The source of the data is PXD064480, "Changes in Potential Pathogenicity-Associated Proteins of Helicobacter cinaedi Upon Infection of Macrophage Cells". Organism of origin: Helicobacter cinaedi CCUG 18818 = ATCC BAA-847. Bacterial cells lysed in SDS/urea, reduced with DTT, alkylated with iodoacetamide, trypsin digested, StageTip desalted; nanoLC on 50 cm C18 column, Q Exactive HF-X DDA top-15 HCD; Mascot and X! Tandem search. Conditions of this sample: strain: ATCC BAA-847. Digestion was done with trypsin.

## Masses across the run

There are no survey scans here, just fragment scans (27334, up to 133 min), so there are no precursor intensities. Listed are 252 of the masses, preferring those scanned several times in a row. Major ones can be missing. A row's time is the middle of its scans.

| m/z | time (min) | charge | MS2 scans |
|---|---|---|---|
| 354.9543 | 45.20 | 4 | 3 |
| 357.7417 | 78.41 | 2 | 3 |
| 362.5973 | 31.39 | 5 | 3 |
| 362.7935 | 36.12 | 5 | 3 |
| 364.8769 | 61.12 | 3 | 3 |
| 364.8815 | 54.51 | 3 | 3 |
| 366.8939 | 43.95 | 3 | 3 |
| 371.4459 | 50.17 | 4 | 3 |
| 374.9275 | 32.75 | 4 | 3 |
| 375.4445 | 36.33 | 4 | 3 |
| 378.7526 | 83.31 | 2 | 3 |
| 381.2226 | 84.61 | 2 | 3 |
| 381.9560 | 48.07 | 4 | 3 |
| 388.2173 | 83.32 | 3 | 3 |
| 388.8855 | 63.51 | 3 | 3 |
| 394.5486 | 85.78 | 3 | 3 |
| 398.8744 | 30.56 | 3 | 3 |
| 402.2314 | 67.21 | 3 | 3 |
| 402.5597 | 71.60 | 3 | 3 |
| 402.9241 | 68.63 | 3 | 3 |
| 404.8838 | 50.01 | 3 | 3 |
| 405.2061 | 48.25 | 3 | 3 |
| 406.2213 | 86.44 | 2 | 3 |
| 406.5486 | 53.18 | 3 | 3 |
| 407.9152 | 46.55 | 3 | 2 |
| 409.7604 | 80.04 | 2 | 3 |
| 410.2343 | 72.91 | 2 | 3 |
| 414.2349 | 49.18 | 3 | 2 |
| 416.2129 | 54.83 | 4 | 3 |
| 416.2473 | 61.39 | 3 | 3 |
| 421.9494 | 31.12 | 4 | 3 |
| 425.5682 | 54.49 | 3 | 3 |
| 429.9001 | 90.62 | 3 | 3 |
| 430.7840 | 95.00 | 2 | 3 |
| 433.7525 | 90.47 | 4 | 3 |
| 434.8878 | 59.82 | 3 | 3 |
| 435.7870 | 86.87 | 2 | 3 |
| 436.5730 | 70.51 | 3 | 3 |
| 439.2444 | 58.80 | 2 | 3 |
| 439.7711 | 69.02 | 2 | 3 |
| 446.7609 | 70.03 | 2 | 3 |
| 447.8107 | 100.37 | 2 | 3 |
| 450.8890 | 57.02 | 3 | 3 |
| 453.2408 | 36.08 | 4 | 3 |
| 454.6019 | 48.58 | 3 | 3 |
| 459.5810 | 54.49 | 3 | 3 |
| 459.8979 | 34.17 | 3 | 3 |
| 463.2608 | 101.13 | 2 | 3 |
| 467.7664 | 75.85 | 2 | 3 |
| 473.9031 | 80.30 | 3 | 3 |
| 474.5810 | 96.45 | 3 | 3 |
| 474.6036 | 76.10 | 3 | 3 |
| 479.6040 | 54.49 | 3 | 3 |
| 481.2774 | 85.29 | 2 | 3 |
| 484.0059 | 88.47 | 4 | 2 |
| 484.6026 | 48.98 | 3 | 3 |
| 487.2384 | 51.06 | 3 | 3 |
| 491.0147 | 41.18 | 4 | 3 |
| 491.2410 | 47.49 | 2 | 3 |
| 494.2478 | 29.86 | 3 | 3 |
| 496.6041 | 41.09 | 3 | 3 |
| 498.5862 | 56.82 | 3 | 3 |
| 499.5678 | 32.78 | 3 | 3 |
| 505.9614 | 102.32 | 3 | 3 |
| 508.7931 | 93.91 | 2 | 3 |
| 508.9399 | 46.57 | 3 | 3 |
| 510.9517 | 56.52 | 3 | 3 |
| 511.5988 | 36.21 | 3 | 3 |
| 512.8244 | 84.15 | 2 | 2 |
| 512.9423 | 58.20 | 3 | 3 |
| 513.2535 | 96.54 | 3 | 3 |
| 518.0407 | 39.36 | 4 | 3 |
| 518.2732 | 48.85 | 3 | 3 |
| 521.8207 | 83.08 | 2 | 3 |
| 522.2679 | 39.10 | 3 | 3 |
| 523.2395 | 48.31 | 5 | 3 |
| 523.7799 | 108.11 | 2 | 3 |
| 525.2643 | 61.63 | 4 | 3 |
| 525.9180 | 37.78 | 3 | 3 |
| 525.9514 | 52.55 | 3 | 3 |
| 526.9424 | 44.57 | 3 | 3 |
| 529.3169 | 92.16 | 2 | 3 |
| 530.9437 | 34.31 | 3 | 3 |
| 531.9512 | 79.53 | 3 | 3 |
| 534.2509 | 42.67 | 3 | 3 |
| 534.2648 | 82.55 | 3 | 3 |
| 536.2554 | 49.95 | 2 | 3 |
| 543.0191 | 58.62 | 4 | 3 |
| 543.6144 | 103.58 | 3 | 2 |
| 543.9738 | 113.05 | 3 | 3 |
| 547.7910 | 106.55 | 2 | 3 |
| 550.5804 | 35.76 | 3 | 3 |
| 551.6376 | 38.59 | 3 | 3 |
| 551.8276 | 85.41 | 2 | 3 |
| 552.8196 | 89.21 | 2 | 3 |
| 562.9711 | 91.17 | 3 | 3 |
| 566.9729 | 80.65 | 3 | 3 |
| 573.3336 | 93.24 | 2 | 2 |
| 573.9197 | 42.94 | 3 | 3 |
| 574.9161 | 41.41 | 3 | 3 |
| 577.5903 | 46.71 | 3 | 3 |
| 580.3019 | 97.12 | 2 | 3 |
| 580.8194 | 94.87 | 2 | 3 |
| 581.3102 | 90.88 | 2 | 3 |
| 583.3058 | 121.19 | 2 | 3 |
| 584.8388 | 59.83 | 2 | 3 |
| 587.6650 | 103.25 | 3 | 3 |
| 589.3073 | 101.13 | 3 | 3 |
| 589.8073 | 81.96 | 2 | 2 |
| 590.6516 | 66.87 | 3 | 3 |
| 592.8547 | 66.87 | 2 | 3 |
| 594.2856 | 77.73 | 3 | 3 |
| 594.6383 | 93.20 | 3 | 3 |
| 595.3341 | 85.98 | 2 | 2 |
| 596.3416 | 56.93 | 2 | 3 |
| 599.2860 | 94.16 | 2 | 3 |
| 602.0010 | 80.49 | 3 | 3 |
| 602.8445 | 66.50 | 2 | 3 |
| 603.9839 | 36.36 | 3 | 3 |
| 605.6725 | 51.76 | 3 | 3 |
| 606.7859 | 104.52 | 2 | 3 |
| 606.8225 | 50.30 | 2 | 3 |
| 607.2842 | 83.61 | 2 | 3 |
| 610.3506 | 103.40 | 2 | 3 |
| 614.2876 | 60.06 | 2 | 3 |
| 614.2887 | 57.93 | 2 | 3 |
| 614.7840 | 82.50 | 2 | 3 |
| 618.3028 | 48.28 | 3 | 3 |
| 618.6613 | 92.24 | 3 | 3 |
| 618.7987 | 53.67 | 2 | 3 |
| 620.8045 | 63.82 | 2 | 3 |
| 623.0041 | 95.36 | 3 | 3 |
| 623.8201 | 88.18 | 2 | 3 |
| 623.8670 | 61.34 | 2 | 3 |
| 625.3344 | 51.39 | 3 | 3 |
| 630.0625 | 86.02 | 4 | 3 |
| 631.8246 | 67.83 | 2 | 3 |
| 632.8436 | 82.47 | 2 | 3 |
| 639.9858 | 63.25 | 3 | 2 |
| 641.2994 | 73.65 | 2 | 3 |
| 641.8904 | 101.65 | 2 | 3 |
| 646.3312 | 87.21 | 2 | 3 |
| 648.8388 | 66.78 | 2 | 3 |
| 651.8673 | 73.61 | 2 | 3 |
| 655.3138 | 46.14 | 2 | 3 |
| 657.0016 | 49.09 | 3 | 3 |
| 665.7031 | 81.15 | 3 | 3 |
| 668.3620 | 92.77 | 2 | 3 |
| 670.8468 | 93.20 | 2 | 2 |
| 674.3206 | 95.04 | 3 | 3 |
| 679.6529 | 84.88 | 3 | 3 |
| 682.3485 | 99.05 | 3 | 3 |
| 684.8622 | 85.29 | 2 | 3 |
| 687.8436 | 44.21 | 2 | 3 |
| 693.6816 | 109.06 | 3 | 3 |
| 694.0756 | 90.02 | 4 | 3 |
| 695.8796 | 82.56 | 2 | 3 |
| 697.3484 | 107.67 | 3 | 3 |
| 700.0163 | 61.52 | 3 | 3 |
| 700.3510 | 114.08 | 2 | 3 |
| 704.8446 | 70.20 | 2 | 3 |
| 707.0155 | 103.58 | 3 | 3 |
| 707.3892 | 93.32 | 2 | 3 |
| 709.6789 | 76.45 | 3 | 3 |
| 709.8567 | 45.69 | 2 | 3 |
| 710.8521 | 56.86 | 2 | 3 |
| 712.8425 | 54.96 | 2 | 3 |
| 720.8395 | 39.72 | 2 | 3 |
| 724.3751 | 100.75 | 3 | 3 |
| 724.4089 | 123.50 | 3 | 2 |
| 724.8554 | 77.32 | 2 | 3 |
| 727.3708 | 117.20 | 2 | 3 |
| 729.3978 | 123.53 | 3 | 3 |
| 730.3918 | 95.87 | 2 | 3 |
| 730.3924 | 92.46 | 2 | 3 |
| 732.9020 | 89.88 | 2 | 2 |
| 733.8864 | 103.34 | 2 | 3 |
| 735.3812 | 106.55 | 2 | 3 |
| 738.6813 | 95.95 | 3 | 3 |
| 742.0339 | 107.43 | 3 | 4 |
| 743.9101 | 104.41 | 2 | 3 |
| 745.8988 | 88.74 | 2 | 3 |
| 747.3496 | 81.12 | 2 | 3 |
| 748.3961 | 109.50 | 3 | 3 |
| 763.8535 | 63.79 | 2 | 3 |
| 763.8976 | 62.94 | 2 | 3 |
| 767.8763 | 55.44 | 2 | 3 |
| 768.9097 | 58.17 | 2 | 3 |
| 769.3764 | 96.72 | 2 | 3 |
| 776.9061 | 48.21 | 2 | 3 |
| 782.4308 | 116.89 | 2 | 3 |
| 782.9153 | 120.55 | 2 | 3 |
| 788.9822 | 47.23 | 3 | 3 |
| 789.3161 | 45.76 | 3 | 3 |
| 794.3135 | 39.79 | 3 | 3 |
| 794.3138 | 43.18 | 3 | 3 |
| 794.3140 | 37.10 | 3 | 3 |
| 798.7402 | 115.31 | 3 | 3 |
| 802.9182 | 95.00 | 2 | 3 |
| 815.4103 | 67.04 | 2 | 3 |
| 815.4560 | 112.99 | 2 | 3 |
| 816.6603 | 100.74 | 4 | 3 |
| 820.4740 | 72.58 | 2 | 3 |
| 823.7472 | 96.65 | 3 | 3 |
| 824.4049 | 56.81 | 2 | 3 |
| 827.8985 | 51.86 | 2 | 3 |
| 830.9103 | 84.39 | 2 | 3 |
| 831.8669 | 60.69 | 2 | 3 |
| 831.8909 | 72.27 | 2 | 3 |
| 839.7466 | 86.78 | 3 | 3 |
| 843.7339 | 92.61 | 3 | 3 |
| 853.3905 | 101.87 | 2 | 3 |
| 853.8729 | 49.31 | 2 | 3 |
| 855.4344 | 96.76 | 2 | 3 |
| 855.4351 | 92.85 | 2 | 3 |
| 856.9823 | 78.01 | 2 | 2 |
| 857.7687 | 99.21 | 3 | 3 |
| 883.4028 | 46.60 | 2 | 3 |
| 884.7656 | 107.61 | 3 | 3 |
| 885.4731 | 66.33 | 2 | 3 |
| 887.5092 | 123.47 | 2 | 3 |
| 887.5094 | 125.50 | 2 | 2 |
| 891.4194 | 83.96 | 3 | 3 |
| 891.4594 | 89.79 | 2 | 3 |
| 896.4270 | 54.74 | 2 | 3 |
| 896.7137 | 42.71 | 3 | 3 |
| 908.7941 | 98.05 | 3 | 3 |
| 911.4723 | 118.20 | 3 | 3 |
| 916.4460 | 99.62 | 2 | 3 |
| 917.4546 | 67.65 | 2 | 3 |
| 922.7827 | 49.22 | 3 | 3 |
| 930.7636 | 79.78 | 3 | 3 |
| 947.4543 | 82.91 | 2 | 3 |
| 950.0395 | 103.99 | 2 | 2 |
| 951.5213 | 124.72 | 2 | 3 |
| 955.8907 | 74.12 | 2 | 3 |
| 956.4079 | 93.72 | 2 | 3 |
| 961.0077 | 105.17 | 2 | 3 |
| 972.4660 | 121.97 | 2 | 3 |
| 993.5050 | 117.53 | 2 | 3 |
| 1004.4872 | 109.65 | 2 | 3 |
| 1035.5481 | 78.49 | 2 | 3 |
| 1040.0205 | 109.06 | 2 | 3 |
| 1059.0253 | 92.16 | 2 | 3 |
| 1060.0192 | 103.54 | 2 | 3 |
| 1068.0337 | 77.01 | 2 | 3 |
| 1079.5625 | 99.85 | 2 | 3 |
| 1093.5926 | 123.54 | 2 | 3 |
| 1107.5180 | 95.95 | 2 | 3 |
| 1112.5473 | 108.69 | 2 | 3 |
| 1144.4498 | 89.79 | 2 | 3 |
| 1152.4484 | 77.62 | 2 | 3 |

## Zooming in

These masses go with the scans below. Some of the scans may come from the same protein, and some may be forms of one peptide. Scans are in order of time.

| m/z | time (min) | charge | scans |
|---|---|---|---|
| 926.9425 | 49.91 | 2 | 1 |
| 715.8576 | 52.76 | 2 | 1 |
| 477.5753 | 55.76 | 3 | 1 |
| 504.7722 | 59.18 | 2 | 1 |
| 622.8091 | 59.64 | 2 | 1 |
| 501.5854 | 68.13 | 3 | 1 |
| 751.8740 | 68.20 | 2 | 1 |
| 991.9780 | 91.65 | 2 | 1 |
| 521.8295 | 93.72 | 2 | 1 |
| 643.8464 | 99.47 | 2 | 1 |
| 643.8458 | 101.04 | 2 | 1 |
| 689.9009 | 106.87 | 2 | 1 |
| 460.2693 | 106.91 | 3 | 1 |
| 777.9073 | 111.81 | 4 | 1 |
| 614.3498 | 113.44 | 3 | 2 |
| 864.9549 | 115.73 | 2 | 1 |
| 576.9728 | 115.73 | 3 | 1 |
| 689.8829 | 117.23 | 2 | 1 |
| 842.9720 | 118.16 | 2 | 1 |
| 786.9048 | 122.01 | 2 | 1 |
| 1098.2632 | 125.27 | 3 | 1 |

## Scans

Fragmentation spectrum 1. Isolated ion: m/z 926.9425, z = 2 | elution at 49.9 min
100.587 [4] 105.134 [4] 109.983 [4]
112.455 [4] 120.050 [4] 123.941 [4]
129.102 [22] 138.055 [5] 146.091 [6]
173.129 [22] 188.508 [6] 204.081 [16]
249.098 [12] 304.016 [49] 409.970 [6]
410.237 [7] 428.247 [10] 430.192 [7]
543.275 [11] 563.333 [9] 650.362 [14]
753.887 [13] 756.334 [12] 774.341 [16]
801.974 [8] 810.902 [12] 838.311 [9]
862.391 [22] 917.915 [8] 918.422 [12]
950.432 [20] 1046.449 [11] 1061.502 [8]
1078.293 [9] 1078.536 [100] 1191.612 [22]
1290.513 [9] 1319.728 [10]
Match: no confident match

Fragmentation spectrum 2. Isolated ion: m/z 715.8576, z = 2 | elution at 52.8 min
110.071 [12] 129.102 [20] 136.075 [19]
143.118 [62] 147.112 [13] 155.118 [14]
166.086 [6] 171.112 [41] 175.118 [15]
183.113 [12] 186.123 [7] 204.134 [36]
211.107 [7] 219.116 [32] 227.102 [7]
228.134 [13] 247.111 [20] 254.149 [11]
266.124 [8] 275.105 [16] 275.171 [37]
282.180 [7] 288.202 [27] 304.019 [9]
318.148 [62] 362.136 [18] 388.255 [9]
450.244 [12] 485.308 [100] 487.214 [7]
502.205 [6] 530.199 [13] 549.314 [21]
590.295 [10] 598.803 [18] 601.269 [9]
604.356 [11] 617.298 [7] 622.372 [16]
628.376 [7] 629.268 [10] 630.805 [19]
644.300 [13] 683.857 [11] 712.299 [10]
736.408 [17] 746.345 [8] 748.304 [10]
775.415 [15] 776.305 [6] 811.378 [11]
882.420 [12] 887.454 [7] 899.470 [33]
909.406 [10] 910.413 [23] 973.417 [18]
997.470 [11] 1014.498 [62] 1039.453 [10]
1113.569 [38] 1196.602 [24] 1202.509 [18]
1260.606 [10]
Match: AVM[Oxidation]VDYNHPLAGK (almost certain, 99%)
From: Peptidyl-prolyl cis-trans isomerase (slyD, A0AAI8MMQ7)
Peak identities: 110.071 (H immonium); 129.102 (y1-H2O); 136.075 (Y immonium); 143.118 (a2); 147.112 (y1); 171.112 (b2); 186.123 (y2-H2O); 204.134 (y2); 219.116 (internal VM[Oxidation]-CO); 247.111 (internal VM[Oxidation]); 254.149 (b3-CH4SO); 275.171 (y3); 282.180 (internal PLA); 318.148 (b3); 362.136 (internal M[Oxidation]VD); 388.255 (y4); 450.244 (y8++); 485.308 (y5); 530.199 (internal DYNH); 598.803 (y11-CH4SO++); 622.372 (y6); 630.805 (y11++); 683.857 (precursor-CH4SO++); 736.408 (y7); 899.470 (y8); 997.470 (y9-NH3); 1014.498 (y9); 1113.569 (y10); 1196.602 (y11-CH4SO); 1260.606 (y11)

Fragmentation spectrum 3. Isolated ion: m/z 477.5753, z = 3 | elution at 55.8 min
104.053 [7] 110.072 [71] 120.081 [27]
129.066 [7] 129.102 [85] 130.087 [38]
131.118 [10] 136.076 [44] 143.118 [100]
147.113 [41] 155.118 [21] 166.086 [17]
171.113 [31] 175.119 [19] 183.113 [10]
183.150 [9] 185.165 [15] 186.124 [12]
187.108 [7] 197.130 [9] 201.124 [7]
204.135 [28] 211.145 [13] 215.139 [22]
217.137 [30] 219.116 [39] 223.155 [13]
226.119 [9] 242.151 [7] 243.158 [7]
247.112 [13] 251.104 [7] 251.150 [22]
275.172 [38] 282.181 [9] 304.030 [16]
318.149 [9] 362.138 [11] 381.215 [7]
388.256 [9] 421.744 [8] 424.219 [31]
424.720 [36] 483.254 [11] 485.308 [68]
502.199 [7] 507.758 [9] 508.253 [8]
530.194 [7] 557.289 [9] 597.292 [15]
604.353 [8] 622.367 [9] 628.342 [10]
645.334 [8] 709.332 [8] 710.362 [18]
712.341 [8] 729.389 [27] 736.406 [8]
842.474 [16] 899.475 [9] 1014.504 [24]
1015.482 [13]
Same neutral mass as scan 2, at another charge, but 3 min later. The peaks in common include that scan's y2, y3, y4, y5, y6, y7, y8 and y9.
Match: AVM[Oxidation]VDYNHPLAGK (almost certain, 99%)
From: Peptidyl-prolyl cis-trans isomerase (slyD, A0AAI8MMQ7)
Peak identities: 104.053 (M immonium); 110.072 (H immonium); 129.066 (internal AG); 129.102 (y1-H2O); 130.087 (y1-NH3); 136.076 (Y immonium); 143.118 (a2); 147.113 (y1); 171.113 (b2); 183.150 (internal PL-CO); 186.124 (y2-H2O); 187.108 (y2-NH3); 204.135 (y2); 211.145 (internal PL); 219.116 (internal VM[Oxidation]-CO); 242.151 (internal LAG); 243.158 (y5++); 247.112 (internal VM[Oxidation]); 275.172 (y3); 282.181 (internal PLA); 318.149 (b3); 362.138 (internal M[Oxidation]VD); 388.256 (y4); 485.308 (y5); 507.758 (y9++); 557.289 (y10++); 622.367 (y6); 736.406 (y7); 899.475 (y8); 1014.504 (y9)

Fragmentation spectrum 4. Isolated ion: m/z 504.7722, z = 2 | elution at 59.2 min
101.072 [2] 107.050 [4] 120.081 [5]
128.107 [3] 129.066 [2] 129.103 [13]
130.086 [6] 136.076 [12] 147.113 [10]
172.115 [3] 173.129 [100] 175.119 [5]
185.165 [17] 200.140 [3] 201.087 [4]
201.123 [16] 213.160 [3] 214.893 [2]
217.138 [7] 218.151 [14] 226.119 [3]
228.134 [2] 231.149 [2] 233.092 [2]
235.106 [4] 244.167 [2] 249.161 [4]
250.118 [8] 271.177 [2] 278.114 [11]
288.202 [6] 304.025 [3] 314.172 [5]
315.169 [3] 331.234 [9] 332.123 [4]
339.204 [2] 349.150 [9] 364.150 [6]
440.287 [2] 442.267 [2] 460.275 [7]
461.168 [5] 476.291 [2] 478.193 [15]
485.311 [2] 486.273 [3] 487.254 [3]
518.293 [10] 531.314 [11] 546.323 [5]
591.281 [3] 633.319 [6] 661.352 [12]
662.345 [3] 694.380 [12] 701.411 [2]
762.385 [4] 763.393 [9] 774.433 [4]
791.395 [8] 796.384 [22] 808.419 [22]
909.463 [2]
Match: SLNYAEIAK (almost certain, 99%)
From: Arabinose 5-phosphate isomerase (kdsD, A0AAI8QHB8)
Peak identities: 129.103 (y1-H2O); 130.086 (y1-NH3); 136.076 (Y immonium); 147.113 (y1); 173.129 (a2); 200.140 (y2-H2O); 201.087 (internal AE); 201.123 (b2); 218.151 (y2); 228.134 (internal LN); 235.106 (internal YA); 250.118 (internal NY-CO); 278.114 (internal NY); 314.172 (internal AEI); 315.169 (b3); 331.234 (y3); 349.150 (internal NYA); 364.150 (internal YAE); 442.267 (y4-H2O); 460.275 (y4); 478.193 (internal NYAE); 531.314 (y5); 694.380 (y6); 791.395 (b7); 808.419 (y7)

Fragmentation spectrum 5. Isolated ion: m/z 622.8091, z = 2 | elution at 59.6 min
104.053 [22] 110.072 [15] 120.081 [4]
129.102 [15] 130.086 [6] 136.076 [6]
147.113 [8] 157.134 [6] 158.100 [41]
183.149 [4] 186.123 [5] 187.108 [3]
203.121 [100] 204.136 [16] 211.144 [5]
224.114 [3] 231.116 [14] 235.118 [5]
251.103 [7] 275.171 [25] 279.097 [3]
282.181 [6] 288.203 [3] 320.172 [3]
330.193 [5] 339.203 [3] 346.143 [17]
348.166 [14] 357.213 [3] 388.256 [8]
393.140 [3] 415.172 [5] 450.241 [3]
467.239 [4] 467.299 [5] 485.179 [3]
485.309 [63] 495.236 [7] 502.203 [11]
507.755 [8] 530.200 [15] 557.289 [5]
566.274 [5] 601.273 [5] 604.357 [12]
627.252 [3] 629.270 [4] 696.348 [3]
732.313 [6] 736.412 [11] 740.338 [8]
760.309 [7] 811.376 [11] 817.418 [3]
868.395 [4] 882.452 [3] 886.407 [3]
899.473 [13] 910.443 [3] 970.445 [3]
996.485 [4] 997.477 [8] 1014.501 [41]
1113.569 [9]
Relative to scan 2, the neutral mass is about 186.10 Da lighter. Recurring here: that scan's y3, y4, y5, y7, y8, y8++, y9 and y10.
Match: MVDYNHPLAGK (almost certain, 99%)
From: Peptidyl-prolyl cis-trans isomerase (slyD, A0AAI8MMQ7)
Peak identities: 104.053 (M immonium); 110.072 (H immonium); 129.102 (y1-H2O); 130.086 (y1-NH3); 136.076 (Y immonium); 147.113 (y1); 183.149 (internal PL-CO); 186.123 (y2-H2O); 187.108 (y2-NH3); 203.121 (a2); 204.136 (y2); 211.144 (internal PL); 231.116 (b2); 235.118 (internal HP); 251.103 (internal DY-CO); 275.171 (y3); 279.097 (internal DY); 282.181 (internal PLA); 339.203 (internal PLAG); 346.143 (b3); 388.256 (y4); 393.140 (internal DYN); 415.172 (internal YNH); 450.241 (y8++); 485.309 (y5); 507.755 (y9++); 530.200 (internal DYNH); 557.289 (y10++); 732.313 (a6); 736.412 (y7); 760.309 (b6); 882.452 (y8-NH3); 899.473 (y8); 970.445 (b8); 996.485 (y9-H2O); 997.477 (y9-NH3); 1014.501 (y9); 1113.569 (y10)

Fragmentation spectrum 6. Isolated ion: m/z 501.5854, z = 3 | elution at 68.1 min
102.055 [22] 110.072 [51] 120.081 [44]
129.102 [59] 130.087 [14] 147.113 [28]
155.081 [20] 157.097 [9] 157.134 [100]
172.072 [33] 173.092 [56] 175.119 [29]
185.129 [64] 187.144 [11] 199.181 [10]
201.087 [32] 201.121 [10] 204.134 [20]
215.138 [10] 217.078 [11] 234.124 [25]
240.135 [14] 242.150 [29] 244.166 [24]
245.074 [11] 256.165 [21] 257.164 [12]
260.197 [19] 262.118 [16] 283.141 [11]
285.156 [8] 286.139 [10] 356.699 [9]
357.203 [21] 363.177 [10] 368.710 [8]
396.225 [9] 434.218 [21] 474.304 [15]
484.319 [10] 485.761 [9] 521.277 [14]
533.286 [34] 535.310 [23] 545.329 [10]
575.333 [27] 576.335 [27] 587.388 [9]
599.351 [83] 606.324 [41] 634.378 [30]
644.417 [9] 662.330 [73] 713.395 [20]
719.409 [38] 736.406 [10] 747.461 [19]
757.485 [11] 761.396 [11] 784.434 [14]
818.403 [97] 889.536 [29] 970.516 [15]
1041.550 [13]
Match: AENFASFHPGGALGK (almost certain, 99%)
From: Arabinose 5-phosphate isomerase (kdsD, A0AAI8QHB8)
Peak identities: 102.055 (E immonium); 110.072 (H immonium); 120.081 (F immonium); 129.102 (y1-H2O); 130.087 (y1-NH3); 147.113 (y1); 173.092 (a2); 201.087 (b2); 204.134 (y2); 283.141 (internal PGGA); 368.710 (y8++); 396.225 (internal PGGAL); 485.761 (y10++); 521.277 (y11++); 599.351 (y7); 736.406 (y8); 970.516 (y10); 1041.550 (y11)
Apparently also in the isolation window: ALGVEVAGMR (2+), giving 175.119 (y1); 185.129 (b2); 242.150 (b3); 434.218 (y4); 533.286 (y5); 662.330 (y6); 761.396 (y7)

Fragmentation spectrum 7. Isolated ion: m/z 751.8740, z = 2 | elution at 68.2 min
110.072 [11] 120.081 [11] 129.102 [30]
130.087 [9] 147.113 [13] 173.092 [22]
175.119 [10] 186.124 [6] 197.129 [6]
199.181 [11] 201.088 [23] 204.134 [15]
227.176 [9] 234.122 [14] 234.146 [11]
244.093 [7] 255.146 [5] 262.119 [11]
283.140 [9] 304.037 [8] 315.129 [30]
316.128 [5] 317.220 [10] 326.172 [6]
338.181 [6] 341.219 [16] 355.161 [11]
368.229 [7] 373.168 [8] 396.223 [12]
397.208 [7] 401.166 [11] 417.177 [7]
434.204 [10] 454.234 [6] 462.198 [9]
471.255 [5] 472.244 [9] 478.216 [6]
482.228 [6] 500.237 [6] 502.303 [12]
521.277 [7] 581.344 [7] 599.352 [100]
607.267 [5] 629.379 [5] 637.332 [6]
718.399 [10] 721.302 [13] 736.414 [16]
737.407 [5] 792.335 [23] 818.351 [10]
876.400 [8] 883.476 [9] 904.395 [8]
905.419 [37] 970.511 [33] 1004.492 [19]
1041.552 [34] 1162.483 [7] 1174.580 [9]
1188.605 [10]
Same neutral mass as scan 6, in a different charge state and at about the same time. The peaks in common include that scan's b2, y1, y2, y7, y8, y10, y11 and y11++.
Match: AENFASFHPGGALGK (almost certain, 99%)
From: Arabinose 5-phosphate isomerase (kdsD, A0AAI8QHB8)
Peak identities: 110.072 (H immonium); 120.081 (F immonium); 129.102 (y1-H2O); 130.087 (y1-NH3); 147.113 (y1); 173.092 (a2); 186.124 (y2-H2O); 201.088 (b2); 204.134 (y2); 234.122 (internal NF-CO); 244.093 (internal EN); 262.119 (internal NF); 283.140 (internal PGGA); 315.129 (b3); 317.220 (y3); 396.223 (internal PGGAL); 434.204 (a4); 462.198 (b4); 502.303 (y6); 521.277 (y11++); 599.352 (y7); 736.414 (y8); 876.400 (a8); 883.476 (y9); 904.395 (b8); 970.511 (y10); 1041.552 (y11); 1188.605 (y12)

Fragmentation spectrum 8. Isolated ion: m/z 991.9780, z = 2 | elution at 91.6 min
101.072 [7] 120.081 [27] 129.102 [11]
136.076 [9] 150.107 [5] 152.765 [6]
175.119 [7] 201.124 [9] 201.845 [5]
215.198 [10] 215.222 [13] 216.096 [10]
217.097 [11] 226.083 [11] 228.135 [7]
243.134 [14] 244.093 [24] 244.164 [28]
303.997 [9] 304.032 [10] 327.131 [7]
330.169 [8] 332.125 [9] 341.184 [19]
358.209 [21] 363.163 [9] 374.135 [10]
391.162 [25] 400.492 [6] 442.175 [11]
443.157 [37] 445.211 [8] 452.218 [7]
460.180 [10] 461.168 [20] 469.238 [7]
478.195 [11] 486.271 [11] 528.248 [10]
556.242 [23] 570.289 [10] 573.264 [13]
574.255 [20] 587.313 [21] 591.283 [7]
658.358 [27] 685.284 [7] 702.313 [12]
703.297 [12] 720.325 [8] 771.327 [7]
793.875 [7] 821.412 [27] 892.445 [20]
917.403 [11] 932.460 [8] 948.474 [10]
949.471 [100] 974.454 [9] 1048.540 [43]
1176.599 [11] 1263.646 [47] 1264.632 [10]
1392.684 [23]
Match: QDFSLESQVGAYATQNPK (almost certain, 99%)
From: Arabinose 5-phosphate isomerase (kdsD, A0AAI8QHB8)
Peak identities: 101.072 (a1); 120.081 (F immonium); 129.102 (y1-H2O); 136.076 (Y immonium); 201.124 (internal SL); 216.096 (a2); 226.083 (b2-H2O); 228.135 (internal QV); 243.134 (internal LE); 244.093 (b2); 244.164 (y2); 330.169 (internal SLE); 341.184 (y3-NH3); 358.209 (y3); 363.163 (a3); 374.135 (b3-NH3); 391.162 (b3); 460.180 (b4-H2O); 461.168 (b4-NH3); 469.238 (y4-NH3); 478.195 (b4); 486.271 (y4); 570.289 (y5-NH3); 573.264 (b5-H2O); 574.255 (b5-NH3); 587.313 (y5); 591.283 (b5); 658.358 (y6); 702.313 (b6-H2O); 703.297 (b6-NH3); 720.325 (b6); 821.412 (y7); 892.445 (y8); 917.403 (b8-H2O); 932.460 (y9-NH3); 949.471 (y9); 1048.540 (y10); 1176.599 (y11); 1263.646 (y12); 1392.684 (y13)

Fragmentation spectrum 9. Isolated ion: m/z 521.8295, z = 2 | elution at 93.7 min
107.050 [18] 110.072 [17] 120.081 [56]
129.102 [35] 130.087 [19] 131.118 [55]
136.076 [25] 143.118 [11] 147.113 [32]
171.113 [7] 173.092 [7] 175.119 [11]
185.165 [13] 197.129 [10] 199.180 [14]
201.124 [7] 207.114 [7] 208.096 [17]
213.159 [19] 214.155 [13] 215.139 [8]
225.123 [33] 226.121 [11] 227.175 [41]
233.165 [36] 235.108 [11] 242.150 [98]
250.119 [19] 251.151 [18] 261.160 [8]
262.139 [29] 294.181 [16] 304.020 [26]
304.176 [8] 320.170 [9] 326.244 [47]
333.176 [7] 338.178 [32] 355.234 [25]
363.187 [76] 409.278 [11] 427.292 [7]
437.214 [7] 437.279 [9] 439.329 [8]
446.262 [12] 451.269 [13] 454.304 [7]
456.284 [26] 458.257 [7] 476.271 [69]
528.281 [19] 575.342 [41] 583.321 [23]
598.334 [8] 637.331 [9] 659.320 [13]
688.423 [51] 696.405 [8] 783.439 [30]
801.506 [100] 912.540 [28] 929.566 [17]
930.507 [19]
Match: IQLLVITDK (almost certain, 99%)
From: Arabinose 5-phosphate isomerase (kdsD, A0AAI8QHB8)
Peak identities: 129.102 (y1-H2O); 130.087 (y1-NH3); 147.113 (y1); 185.165 (internal LV-CO); 197.129 (internal IT-H2O); 199.180 (internal LL-CO); 213.159 (internal LV); 214.155 (a2); 215.139 (internal IT); 225.123 (b2-NH3); 227.175 (internal LL); 242.150 (b2); 262.139 (y2); 326.244 (internal LLV); 355.234 (b3); 363.187 (y3); 427.292 (internal LVIT); 439.329 (internal LLVI); 454.304 (internal QLLV); 456.284 (y8-H2O++); 458.257 (y4-H2O); 476.271 (y4); 575.342 (y5); 688.423 (y6); 801.506 (y7); 912.540 (y8-NH3); 929.566 (y8)

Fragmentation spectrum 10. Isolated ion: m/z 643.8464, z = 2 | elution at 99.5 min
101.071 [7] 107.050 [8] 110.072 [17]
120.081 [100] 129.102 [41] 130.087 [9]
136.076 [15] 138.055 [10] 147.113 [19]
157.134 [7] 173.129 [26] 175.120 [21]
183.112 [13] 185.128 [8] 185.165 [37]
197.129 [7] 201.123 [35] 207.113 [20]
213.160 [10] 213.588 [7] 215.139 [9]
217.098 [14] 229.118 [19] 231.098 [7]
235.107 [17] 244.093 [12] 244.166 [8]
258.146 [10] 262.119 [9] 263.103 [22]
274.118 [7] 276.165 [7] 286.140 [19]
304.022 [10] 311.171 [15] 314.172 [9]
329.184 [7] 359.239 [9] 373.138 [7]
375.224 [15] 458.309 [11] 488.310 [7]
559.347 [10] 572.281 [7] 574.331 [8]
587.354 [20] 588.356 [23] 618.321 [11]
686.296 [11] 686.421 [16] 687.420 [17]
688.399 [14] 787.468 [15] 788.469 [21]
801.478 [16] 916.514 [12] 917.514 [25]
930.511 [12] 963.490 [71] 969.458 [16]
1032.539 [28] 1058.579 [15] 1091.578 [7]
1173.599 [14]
Match: IN[Deamidated]GAELEAIVEK (almost certain, 99%)
From: Arabinose 5-phosphate isomerase (kdsD, A0AAI8QHB8)
Peak identities: 129.102 (y1-H2O); 130.087 (y1-NH3); 147.113 (y1); 201.123 (a2); 229.118 (b2); 244.093 (internal N[Deamidated]GA); 258.146 (a3); 286.140 (b3); 314.172 (internal AEL); 373.138 (internal N[Deamidated]GAE); 375.224 (y3); 488.310 (y4); 559.347 (y5); 801.478 (y7); 930.511 (y8); 1058.579 (y10); 1173.599 (y11)

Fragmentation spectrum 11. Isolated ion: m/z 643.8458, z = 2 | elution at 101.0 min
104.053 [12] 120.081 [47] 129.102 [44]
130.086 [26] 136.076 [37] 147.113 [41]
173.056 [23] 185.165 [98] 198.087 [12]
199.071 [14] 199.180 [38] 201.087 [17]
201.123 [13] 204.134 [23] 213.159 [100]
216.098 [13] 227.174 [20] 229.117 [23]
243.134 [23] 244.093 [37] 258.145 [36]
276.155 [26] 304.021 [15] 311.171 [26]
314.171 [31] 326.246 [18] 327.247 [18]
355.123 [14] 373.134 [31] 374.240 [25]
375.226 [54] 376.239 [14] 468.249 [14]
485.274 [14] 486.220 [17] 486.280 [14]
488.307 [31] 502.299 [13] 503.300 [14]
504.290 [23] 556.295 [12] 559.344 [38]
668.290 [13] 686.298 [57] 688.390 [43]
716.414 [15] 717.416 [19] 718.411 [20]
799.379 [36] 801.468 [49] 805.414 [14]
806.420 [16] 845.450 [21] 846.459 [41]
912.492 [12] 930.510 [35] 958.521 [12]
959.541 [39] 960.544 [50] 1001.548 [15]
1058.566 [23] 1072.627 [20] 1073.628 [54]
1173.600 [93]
Same precursor as scan 10, but 2 min later. The peaks in common include that scan's y1, y3, y4, y5, y7, y8, y10 and y11.
Match: IN[Deamidated]GAELEAIVEK (almost certain, 99%)
From: Arabinose 5-phosphate isomerase (kdsD, A0AAI8QHB8)
Peak identities: 129.102 (y1-H2O); 130.086 (y1-NH3); 147.113 (y1); 201.123 (a2); 229.117 (b2); 244.093 (internal N[Deamidated]GA); 258.145 (a3); 276.155 (y2); 314.171 (internal AEL); 373.134 (internal N[Deamidated]GAE); 375.226 (y3); 486.220 (b5); 488.307 (y4); 559.344 (y5); 688.390 (y6); 799.379 (b8); 801.468 (y7); 912.492 (y8-H2O); 930.510 (y8); 1001.548 (y9); 1058.566 (y10); 1173.600 (y11)

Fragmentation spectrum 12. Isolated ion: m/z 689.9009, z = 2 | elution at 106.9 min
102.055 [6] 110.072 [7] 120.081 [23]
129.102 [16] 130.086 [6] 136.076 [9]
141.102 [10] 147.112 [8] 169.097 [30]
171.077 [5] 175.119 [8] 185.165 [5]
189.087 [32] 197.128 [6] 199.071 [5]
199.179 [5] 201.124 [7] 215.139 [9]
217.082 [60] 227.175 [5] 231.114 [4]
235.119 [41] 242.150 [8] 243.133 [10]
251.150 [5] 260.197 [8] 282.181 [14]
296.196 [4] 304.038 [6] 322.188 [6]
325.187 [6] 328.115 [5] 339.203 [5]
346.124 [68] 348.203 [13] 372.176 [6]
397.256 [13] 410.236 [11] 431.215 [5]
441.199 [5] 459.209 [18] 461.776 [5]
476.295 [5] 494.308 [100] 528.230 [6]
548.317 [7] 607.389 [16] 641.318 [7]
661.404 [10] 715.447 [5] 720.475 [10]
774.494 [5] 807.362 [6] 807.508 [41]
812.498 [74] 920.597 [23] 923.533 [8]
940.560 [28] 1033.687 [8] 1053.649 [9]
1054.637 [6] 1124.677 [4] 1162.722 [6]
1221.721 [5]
Match: SEELLSIIPHIK (almost certain, 99%)
From: Arabinose 5-phosphate isomerase (kdsD, A0AAI8QHB8)
Peak identities: 102.055 (E immonium); 110.072 (H immonium); 129.102 (y1-H2O); 130.086 (y1-NH3); 147.112 (y1); 189.087 (a2); 199.071 (b2-H2O); 199.179 (internal LL-CO); 201.124 (internal LS); 215.139 (internal EL-CO); 217.082 (b2); 227.175 (internal LL); 235.119 (internal PH); 243.133 (internal EL); 251.150 (internal HI); 260.197 (y2); 328.115 (b3-H2O); 346.124 (b3); 348.203 (internal IPH); 372.176 (internal EEL); 397.256 (y3); 431.215 (a4); 441.199 (b4-H2O); 459.209 (b4); 476.295 (y4-H2O); 494.308 (y4); 607.389 (y5); 641.318 (b6-H2O); 720.475 (y6); 807.508 (y7); 920.597 (y8); 1162.722 (y10)

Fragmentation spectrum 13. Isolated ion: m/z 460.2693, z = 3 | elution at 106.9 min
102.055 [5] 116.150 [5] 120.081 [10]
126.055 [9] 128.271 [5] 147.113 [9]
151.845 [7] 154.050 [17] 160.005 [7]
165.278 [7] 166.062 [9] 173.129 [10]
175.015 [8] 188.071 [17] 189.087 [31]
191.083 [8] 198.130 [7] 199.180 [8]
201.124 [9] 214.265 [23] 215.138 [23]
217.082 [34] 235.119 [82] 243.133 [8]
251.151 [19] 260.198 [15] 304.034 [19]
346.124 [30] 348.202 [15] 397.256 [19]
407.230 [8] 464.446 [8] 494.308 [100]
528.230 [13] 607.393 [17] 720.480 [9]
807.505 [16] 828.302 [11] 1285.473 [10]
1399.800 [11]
Same neutral mass as scan 12, at another charge and at about the same time. The peaks in common include that scan's b3, y1, y2, y3, y4, y5, y6 and y7.
Match: SEELLSIIPHIK (almost certain, 99%)
From: Arabinose 5-phosphate isomerase (kdsD, A0AAI8QHB8)
Peak identities: 102.055 (E immonium); 147.113 (y1); 173.129 (internal LS-CO); 189.087 (a2); 201.124 (internal LS); 215.138 (internal EL-CO); 217.082 (b2); 235.119 (internal PH); 243.133 (internal EL); 251.151 (internal HI); 260.198 (y2); 346.124 (b3); 348.202 (internal IPH); 397.256 (y3); 494.308 (y4); 607.393 (y5); 720.480 (y6); 807.505 (y7)

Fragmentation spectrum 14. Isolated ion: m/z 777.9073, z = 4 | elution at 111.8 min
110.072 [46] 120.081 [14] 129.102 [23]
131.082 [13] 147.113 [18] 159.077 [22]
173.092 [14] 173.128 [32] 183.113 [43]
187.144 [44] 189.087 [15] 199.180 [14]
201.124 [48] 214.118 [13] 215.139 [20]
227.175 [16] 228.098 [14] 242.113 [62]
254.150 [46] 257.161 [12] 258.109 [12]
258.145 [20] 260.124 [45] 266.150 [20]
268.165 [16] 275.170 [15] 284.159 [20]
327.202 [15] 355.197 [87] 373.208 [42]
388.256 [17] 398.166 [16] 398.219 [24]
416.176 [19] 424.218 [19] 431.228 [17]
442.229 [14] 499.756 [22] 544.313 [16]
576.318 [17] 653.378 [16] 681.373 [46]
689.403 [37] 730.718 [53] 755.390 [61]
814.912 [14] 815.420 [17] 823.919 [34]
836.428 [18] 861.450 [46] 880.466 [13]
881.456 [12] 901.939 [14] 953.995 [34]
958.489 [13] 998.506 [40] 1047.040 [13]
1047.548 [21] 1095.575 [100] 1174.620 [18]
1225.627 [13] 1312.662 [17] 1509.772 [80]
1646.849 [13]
Match: ISATLSSTGTPSVFLHPTEALHGDLGMLQK (almost certain, 99%)
From: Arabinose 5-phosphate isomerase (kdsD, A0AAI8QHB8)
Peak identities: 110.072 (H immonium); 120.081 (F immonium); 129.102 (y1-H2O); 131.082 (internal SA-CO); 147.113 (y1); 159.077 (internal SA); 173.092 (internal AT); 173.128 (a2); 183.113 (b2-H2O); 187.144 (internal TL-CO); 189.087 (internal ST); 201.124 (b2); 215.139 (internal TL); 242.113 (internal SAT-H2O); 254.150 (b3-H2O); 257.161 (y2-H2O); 258.145 (y2-NH3); 260.124 (internal SAT); 266.150 (internal PSV-H2O); 275.170 (y2); 284.159 (internal PSV); 355.197 (b4-H2O); 373.208 (b4); 388.256 (y3); 398.219 (internal FLH); 431.228 (y8++); 499.756 (y9++); 544.313 (internal PSVFL); 576.318 (y5); 681.373 (internal PSVFLH); 689.403 (y6); 730.718 (y20+++); 755.390 (y14++); 814.912 (y15-H2O++); 815.420 (y15-H2O++ 13C); 823.919 (y15++); 861.450 (y8); 880.466 (y16++); 953.995 (y17++); 998.506 (y9); 1047.040 (y19++); 1047.548 (y19++ 13C); 1095.575 (y20++); 1509.772 (y14)

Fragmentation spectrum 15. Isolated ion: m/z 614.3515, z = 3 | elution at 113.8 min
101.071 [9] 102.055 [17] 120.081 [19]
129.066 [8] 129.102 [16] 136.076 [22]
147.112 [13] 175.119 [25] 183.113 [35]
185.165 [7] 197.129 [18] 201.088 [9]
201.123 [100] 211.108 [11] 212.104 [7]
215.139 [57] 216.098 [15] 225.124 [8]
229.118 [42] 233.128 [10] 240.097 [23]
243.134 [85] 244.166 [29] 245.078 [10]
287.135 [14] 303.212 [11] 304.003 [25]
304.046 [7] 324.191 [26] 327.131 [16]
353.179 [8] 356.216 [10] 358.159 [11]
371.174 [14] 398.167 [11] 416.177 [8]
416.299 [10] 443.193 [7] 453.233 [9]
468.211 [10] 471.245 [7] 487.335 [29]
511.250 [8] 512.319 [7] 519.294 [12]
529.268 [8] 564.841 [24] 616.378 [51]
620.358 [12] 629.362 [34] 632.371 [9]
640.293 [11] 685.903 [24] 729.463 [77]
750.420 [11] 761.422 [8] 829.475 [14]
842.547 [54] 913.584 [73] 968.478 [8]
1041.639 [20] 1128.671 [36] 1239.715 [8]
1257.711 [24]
Match: EVLEIESQALLEAIKR (almost certain, 99%)
From: Arabinose 5-phosphate isomerase (kdsD, A0AAI8QHB8)
Peak identities: 101.071 (Q immonium); 102.055 (a1); 175.119 (y1); 201.088 (internal EA); 201.123 (a2); 211.108 (b2-H2O); 215.139 (internal LE-CO); 216.098 (internal SQ); 225.124 (internal LE-H2O); 229.118 (b2); 243.134 (internal LE); 287.135 (internal SQA); 303.212 (y2); 324.191 (b3-H2O); 356.216 (internal LEI); 416.177 (internal ESQA); 416.299 (y3); 453.233 (b4-H2O); 471.245 (b4); 487.335 (y4); 512.319 (y9-H2O++); 564.841 (y10++); 616.378 (y5); 620.358 (y11-H2O++); 629.362 (y11++); 685.903 (y12++); 729.463 (y6); 750.420 (y13++); 842.547 (y7); 913.584 (y8); 1041.639 (y9); 1128.671 (y10); 1239.715 (y11-H2O); 1257.711 (y11)

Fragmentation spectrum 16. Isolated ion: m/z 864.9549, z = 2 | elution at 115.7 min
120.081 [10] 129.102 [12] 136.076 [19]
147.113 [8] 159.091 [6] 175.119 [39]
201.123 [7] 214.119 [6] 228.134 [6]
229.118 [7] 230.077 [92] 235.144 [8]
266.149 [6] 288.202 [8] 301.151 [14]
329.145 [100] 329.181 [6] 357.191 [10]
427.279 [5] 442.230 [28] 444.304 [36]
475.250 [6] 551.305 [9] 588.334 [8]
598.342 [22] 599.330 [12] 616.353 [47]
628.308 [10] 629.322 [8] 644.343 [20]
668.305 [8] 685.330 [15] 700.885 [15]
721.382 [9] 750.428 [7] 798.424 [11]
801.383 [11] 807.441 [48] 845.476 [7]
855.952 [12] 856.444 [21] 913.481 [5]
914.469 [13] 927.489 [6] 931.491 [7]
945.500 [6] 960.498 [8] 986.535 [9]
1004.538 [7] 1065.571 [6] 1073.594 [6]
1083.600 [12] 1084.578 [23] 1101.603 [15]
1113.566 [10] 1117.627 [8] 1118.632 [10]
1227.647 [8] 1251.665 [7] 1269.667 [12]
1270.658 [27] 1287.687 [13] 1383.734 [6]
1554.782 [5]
Match: DNVIWGILSDGDLRR (almost certain, 99%)
From: Arabinose 5-phosphate isomerase (kdsD, A0AAI8QHB8)
Peak identities: 159.091 (W immonium); 175.119 (y1); 201.123 (internal LS); 214.119 (internal NV); 229.118 (internal DL); 230.077 (b2); 301.151 (a3); 329.145 (b3); 357.191 (internal IWG); 427.279 (y3-NH3); 442.230 (b4); 444.304 (y3); 551.305 (y10++); 598.342 (y5-H2O); 599.330 (y5-NH3); 616.353 (y5); 628.308 (b5); 644.343 (y11++); 668.305 (b6-NH3); 685.330 (b6); 700.885 (y12++); 801.383 (y7-NH3); 807.441 (y14++); 855.952 (precursor-H2O++); 856.444 (precursor-NH3++); 913.481 (y8-H2O); 914.469 (y8-NH3); 931.491 (y8); 1083.600 (y10-H2O); 1084.578 (y10-NH3); 1101.603 (y10); 1113.566 (b10); 1269.667 (y11-H2O); 1270.658 (y11-NH3); 1287.687 (y11); 1383.734 (y12-NH3); 1554.782 (b14)

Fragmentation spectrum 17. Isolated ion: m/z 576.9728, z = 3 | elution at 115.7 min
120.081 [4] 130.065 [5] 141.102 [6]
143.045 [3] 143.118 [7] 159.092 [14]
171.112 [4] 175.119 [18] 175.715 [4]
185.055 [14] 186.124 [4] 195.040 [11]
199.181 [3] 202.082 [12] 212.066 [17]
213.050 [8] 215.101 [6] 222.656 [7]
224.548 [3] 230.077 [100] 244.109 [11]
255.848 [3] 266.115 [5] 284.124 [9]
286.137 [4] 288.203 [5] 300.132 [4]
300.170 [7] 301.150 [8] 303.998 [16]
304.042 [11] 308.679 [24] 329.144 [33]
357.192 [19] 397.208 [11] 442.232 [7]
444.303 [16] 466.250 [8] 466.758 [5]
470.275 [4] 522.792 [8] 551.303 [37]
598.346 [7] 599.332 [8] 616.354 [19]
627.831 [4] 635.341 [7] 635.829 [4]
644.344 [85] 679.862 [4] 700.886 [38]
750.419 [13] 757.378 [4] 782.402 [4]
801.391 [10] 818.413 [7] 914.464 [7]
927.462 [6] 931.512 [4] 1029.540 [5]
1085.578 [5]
Same neutral mass as scan 16, at another charge and at about the same time. Shared peaks include that scan's b3, b4, y1, y3, y5, y10++, y11++ and y12++.
Match: DNVIWGILSDGDLRR (almost certain, 99%)
From: Arabinose 5-phosphate isomerase (kdsD, A0AAI8QHB8)
Peak identities: 143.118 (internal GI-CO); 159.092 (W immonium); 171.112 (internal GI); 175.119 (y1); 202.082 (a2); 212.066 (b2-H2O); 213.050 (b2-NH3); 222.656 (y3++); 230.077 (b2); 244.109 (internal WG); 286.137 (internal GDL); 300.170 (y5-NH3++); 301.150 (a3); 308.679 (y5++); 329.144 (b3); 357.192 (y6-H2O++); 442.232 (b4); 444.303 (y3); 466.250 (y8++); 470.275 (internal IWGI); 522.792 (y9++); 551.303 (y10++); 598.346 (y5-H2O); 599.332 (y5-NH3); 616.354 (y5); 635.341 (y11-H2O++); 635.829 (y11-NH3++); 644.344 (y11++); 700.886 (y12++); 750.419 (y13++); 801.391 (y7-NH3); 818.413 (y7); 914.464 (y8-NH3)

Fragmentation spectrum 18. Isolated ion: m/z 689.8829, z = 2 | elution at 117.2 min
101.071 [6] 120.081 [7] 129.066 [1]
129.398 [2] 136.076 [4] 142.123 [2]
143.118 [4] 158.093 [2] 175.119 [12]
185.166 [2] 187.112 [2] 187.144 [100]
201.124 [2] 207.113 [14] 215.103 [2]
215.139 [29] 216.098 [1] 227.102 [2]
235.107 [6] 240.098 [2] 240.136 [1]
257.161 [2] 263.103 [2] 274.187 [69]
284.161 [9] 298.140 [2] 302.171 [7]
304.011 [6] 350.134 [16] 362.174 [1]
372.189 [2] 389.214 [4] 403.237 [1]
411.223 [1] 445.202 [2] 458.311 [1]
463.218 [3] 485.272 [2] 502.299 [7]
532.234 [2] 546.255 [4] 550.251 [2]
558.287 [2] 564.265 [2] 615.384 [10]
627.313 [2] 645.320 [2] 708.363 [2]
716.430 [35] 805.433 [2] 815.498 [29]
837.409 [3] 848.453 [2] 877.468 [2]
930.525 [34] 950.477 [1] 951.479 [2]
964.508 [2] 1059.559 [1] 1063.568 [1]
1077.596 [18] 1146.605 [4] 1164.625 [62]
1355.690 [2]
Match: TLSFDVTILDVR (almost certain, 99%)
From: Peptidyl-prolyl cis-trans isomerase (slyD, A0AAI8MMQ7)
Peak identities: 120.081 (F immonium); 158.093 (y1-NH3); 175.119 (y1); 187.144 (a2); 201.124 (internal LS); 207.113 (internal SF-CO); 215.103 (internal DV); 215.139 (b2); 235.107 (internal SF); 257.161 (y2-NH3); 263.103 (internal FD); 274.187 (y2); 284.161 (b3-H2O); 302.171 (b3); 350.134 (internal SFD); 372.189 (y3-NH3); 389.214 (y3); 463.218 (internal LSFD); 485.272 (y4-NH3); 502.299 (y4); 546.255 (b5-H2O); 564.265 (b5); 615.384 (y5); 645.320 (b6-H2O); 716.430 (y6); 815.498 (y7); 877.468 (b8); 930.525 (y8); 1077.596 (y9); 1146.605 (y10-H2O); 1164.625 (y10)

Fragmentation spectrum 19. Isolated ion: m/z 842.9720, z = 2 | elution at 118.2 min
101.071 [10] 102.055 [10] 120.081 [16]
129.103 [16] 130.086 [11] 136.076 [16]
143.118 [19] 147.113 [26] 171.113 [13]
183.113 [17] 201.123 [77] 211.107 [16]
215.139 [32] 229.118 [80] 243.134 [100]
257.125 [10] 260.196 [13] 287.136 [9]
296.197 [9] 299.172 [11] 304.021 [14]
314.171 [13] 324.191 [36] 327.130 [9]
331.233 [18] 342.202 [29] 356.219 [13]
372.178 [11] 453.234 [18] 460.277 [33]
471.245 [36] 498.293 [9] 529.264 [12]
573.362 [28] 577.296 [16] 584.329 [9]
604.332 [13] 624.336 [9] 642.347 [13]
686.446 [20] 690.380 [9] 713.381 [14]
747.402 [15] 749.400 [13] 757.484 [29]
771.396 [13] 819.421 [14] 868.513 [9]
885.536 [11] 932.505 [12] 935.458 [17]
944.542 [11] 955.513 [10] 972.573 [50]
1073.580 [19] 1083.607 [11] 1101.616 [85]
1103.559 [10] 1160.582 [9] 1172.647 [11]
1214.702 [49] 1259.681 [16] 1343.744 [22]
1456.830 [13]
Compared with scan 15, the neutral mass is about 156.10 Da lighter. The peaks in common include scan 15's b2 and b4. Shifted by that mass: scan 15's y2 to 147.113 (y1 here), y3 to 260.196 (y2 here), y4 to 331.233 (y3 here), y5 to 460.277 (y4 here), y6 to 573.362 (y5 here).
Match: EVLEIESQALLEAIK (almost certain, 99%)
From: Arabinose 5-phosphate isomerase (kdsD, A0AAI8QHB8)
Peak identities: 101.071 (Q immonium); 102.055 (a1); 129.103 (y1-H2O); 130.086 (y1-NH3); 147.113 (y1); 201.123 (a2); 211.107 (b2-H2O); 215.139 (internal LE-CO); 229.118 (b2); 243.134 (internal LE); 260.196 (y2); 287.136 (internal SQA); 314.171 (internal LEA); 324.191 (b3-H2O); 331.233 (y3); 342.202 (b3); 356.219 (internal LEI); 372.178 (internal EIE); 453.234 (b4-H2O); 460.277 (y4); 471.245 (b4); 573.362 (y5); 584.329 (b5); 686.446 (y6); 757.484 (y7); 868.513 (y8-NH3); 885.536 (y8); 972.573 (y9); 1083.607 (y10-H2O); 1101.616 (y10); 1214.702 (y11); 1343.744 (y12); 1456.830 (y13)

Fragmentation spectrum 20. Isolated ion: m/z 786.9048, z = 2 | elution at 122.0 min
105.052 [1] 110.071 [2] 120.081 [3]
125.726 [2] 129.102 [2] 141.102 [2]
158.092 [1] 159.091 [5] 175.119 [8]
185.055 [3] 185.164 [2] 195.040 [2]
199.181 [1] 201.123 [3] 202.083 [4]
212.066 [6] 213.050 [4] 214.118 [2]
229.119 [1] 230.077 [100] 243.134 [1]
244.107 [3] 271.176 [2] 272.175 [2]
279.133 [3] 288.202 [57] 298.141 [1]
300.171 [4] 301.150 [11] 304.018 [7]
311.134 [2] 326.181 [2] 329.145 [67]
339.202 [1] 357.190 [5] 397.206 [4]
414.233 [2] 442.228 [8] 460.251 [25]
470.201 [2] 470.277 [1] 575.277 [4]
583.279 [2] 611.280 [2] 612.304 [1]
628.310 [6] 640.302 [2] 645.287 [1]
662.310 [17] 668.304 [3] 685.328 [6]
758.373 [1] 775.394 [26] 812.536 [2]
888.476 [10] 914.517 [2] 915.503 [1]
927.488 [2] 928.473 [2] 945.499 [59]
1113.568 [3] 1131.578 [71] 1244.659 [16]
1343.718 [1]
Relative to scan 16, the neutral mass is about 156.10 Da lighter. Shared peaks include scan 16's b2, b3, b4, b5, b6 and y1. Moved by the same mass: that scan's y3 to 288.202 (y2 here), y5 to 460.251 (y4 here), y8 to 775.394 (y7 here), y10 to 945.499 (y9 here), y11 to 1131.578 (y10 here).
Match: DNVIWGILSDGDLR (almost certain, 99%)
From: Arabinose 5-phosphate isomerase (kdsD, A0AAI8QHB8)
Peak identities: 158.092 (y1-NH3); 159.091 (W immonium); 175.119 (y1); 201.123 (internal LS); 202.083 (a2); 212.066 (b2-H2O); 213.050 (b2-NH3); 214.118 (internal NV); 229.119 (internal DL); 230.077 (b2); 244.107 (internal WG); 271.176 (y2-NH3); 272.175 (internal IW-CO); 288.202 (y2); 300.171 (internal IW); 301.150 (a3); 311.134 (b3-H2O); 329.145 (b3); 357.190 (internal IWG); 414.233 (a4); 442.228 (b4); 460.251 (y4); 470.277 (internal IWGI); 575.277 (y5); 611.280 (b5-NH3); 628.310 (b5); 645.287 (y6-NH3); 662.310 (y6); 668.304 (b6-NH3); 685.328 (b6); 758.373 (y7-NH3); 775.394 (y7); 888.476 (y8); 927.488 (y9-H2O); 928.473 (y9-NH3); 945.499 (y9); 1131.578 (y10); 1244.659 (y11); 1343.718 (y12)

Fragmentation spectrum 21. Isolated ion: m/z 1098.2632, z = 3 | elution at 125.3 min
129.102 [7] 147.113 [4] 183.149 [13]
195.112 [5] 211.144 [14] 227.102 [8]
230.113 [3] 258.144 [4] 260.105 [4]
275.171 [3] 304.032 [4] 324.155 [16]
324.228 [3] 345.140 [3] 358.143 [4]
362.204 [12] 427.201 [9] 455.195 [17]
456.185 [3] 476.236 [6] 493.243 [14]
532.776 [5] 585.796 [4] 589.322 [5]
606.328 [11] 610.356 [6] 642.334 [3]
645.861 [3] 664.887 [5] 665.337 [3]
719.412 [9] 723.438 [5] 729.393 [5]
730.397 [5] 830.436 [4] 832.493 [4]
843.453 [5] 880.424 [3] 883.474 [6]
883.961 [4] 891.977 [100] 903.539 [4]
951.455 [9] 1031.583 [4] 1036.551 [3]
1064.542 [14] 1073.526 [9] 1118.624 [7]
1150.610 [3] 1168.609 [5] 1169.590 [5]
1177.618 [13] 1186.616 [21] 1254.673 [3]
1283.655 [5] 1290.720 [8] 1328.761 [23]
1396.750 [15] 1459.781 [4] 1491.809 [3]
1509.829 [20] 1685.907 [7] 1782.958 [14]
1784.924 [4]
Match: LKDLMQTQDLPIIPPEMPLSQAIIIMSQK selected as M+1 (almost certain, 99%)
From: Arabinose 5-phosphate isomerase (kdsD, A0AAI8QHB8)
Peak identities: 129.102 (y1-H2O); 147.113 (y1); 183.149 (internal LP-CO); 195.112 (internal PP); 211.144 (internal LP); 227.102 (internal PE); 230.113 (internal QT); 258.144 (y2-NH3); 260.105 (internal MQ); 275.171 (y2); 324.155 (internal PPE); 324.228 (internal LPI); 345.140 (internal TQD); 358.143 (internal PEM); 362.204 (y3); 455.195 (internal PPEM); 493.243 (y4); 606.328 (y5); 610.356 (internal PLSQAI); 642.334 (b11++); 664.887 (y12++); 719.412 (y6); 729.393 (b6); 730.397 (y13++); 830.436 (b7); 832.493 (y7); 843.453 (y15++); 883.474 (y16-NH3++); 891.977 (y16++); 903.539 (y8); 1031.583 (y9); 1073.526 (b9); 1118.624 (y10); 1168.609 (b10-H2O); 1169.590 (b10-NH3); 1186.616 (b10); 1283.655 (b11); 1328.761 (y12); 1396.750 (b12); 1459.781 (y13); 1491.809 (b13-H2O); 1509.829 (b13); 1685.907 (y15); 1782.958 (y16)

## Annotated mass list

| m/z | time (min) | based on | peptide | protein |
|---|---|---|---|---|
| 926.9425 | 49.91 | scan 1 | unassigned | - |
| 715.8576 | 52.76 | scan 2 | AVM[Oxidation]VDYNHPLAGK | slyD |
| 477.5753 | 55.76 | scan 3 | AVM[Oxidation]VDYNHPLAGK | slyD |
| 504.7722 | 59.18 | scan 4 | SLNYAEIAK | kdsD |
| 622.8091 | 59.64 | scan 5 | MVDYNHPLAGK | slyD |
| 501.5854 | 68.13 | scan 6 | AENFASFHPGGALGK | kdsD |
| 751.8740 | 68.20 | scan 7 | AENFASFHPGGALGK | kdsD |
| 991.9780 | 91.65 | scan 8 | QDFSLESQVGAYATQNPK | kdsD |
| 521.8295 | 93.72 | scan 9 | IQLLVITDK | kdsD |
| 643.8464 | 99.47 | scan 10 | IN[Deamidated]GAELEAIVEK | kdsD |
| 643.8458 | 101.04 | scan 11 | IN[Deamidated]GAELEAIVEK | kdsD |
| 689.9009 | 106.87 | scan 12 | SEELLSIIPHIK | kdsD |
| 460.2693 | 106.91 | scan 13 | SEELLSIIPHIK | kdsD |
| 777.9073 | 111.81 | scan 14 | ISATLSSTGTPSVFLHPTEALHGDLGMLQK | kdsD |
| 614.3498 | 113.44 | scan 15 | EVLEIESQALLEAIKR | kdsD |
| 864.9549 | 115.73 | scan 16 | DNVIWGILSDGDLRR | kdsD |
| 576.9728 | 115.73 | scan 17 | DNVIWGILSDGDLRR | kdsD |
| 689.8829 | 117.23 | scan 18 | TLSFDVTILDVR | slyD |
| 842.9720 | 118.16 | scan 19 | EVLEIESQALLEAIK | kdsD |
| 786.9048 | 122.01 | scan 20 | DNVIWGILSDGDLR | kdsD |
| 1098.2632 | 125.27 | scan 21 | LKDLMQTQDLPIIPPEMPLSQAIIIMSQK selected as M+1 | kdsD |

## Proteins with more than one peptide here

- Scans 2, 3, 5 and 18: 3 peptides of Peptidyl-prolyl cis-trans isomerase (slyD, A0AAI8MMQ7). These scans cover residues 116-140 of its 186 residues.
- Scans 4, 6, 7, 8, 9, 10, 11, 12, 13, 14, 15, 16, 17, 19, 20 and 21: 12 peptides of Arabinose 5-phosphate isomerase (kdsD, A0AAI8QHB8). These scans cover residues 3-39, 62-91, 104-115, 181-195, 201-229, 239-253, 258-275 and 296-304 of its 323 residues.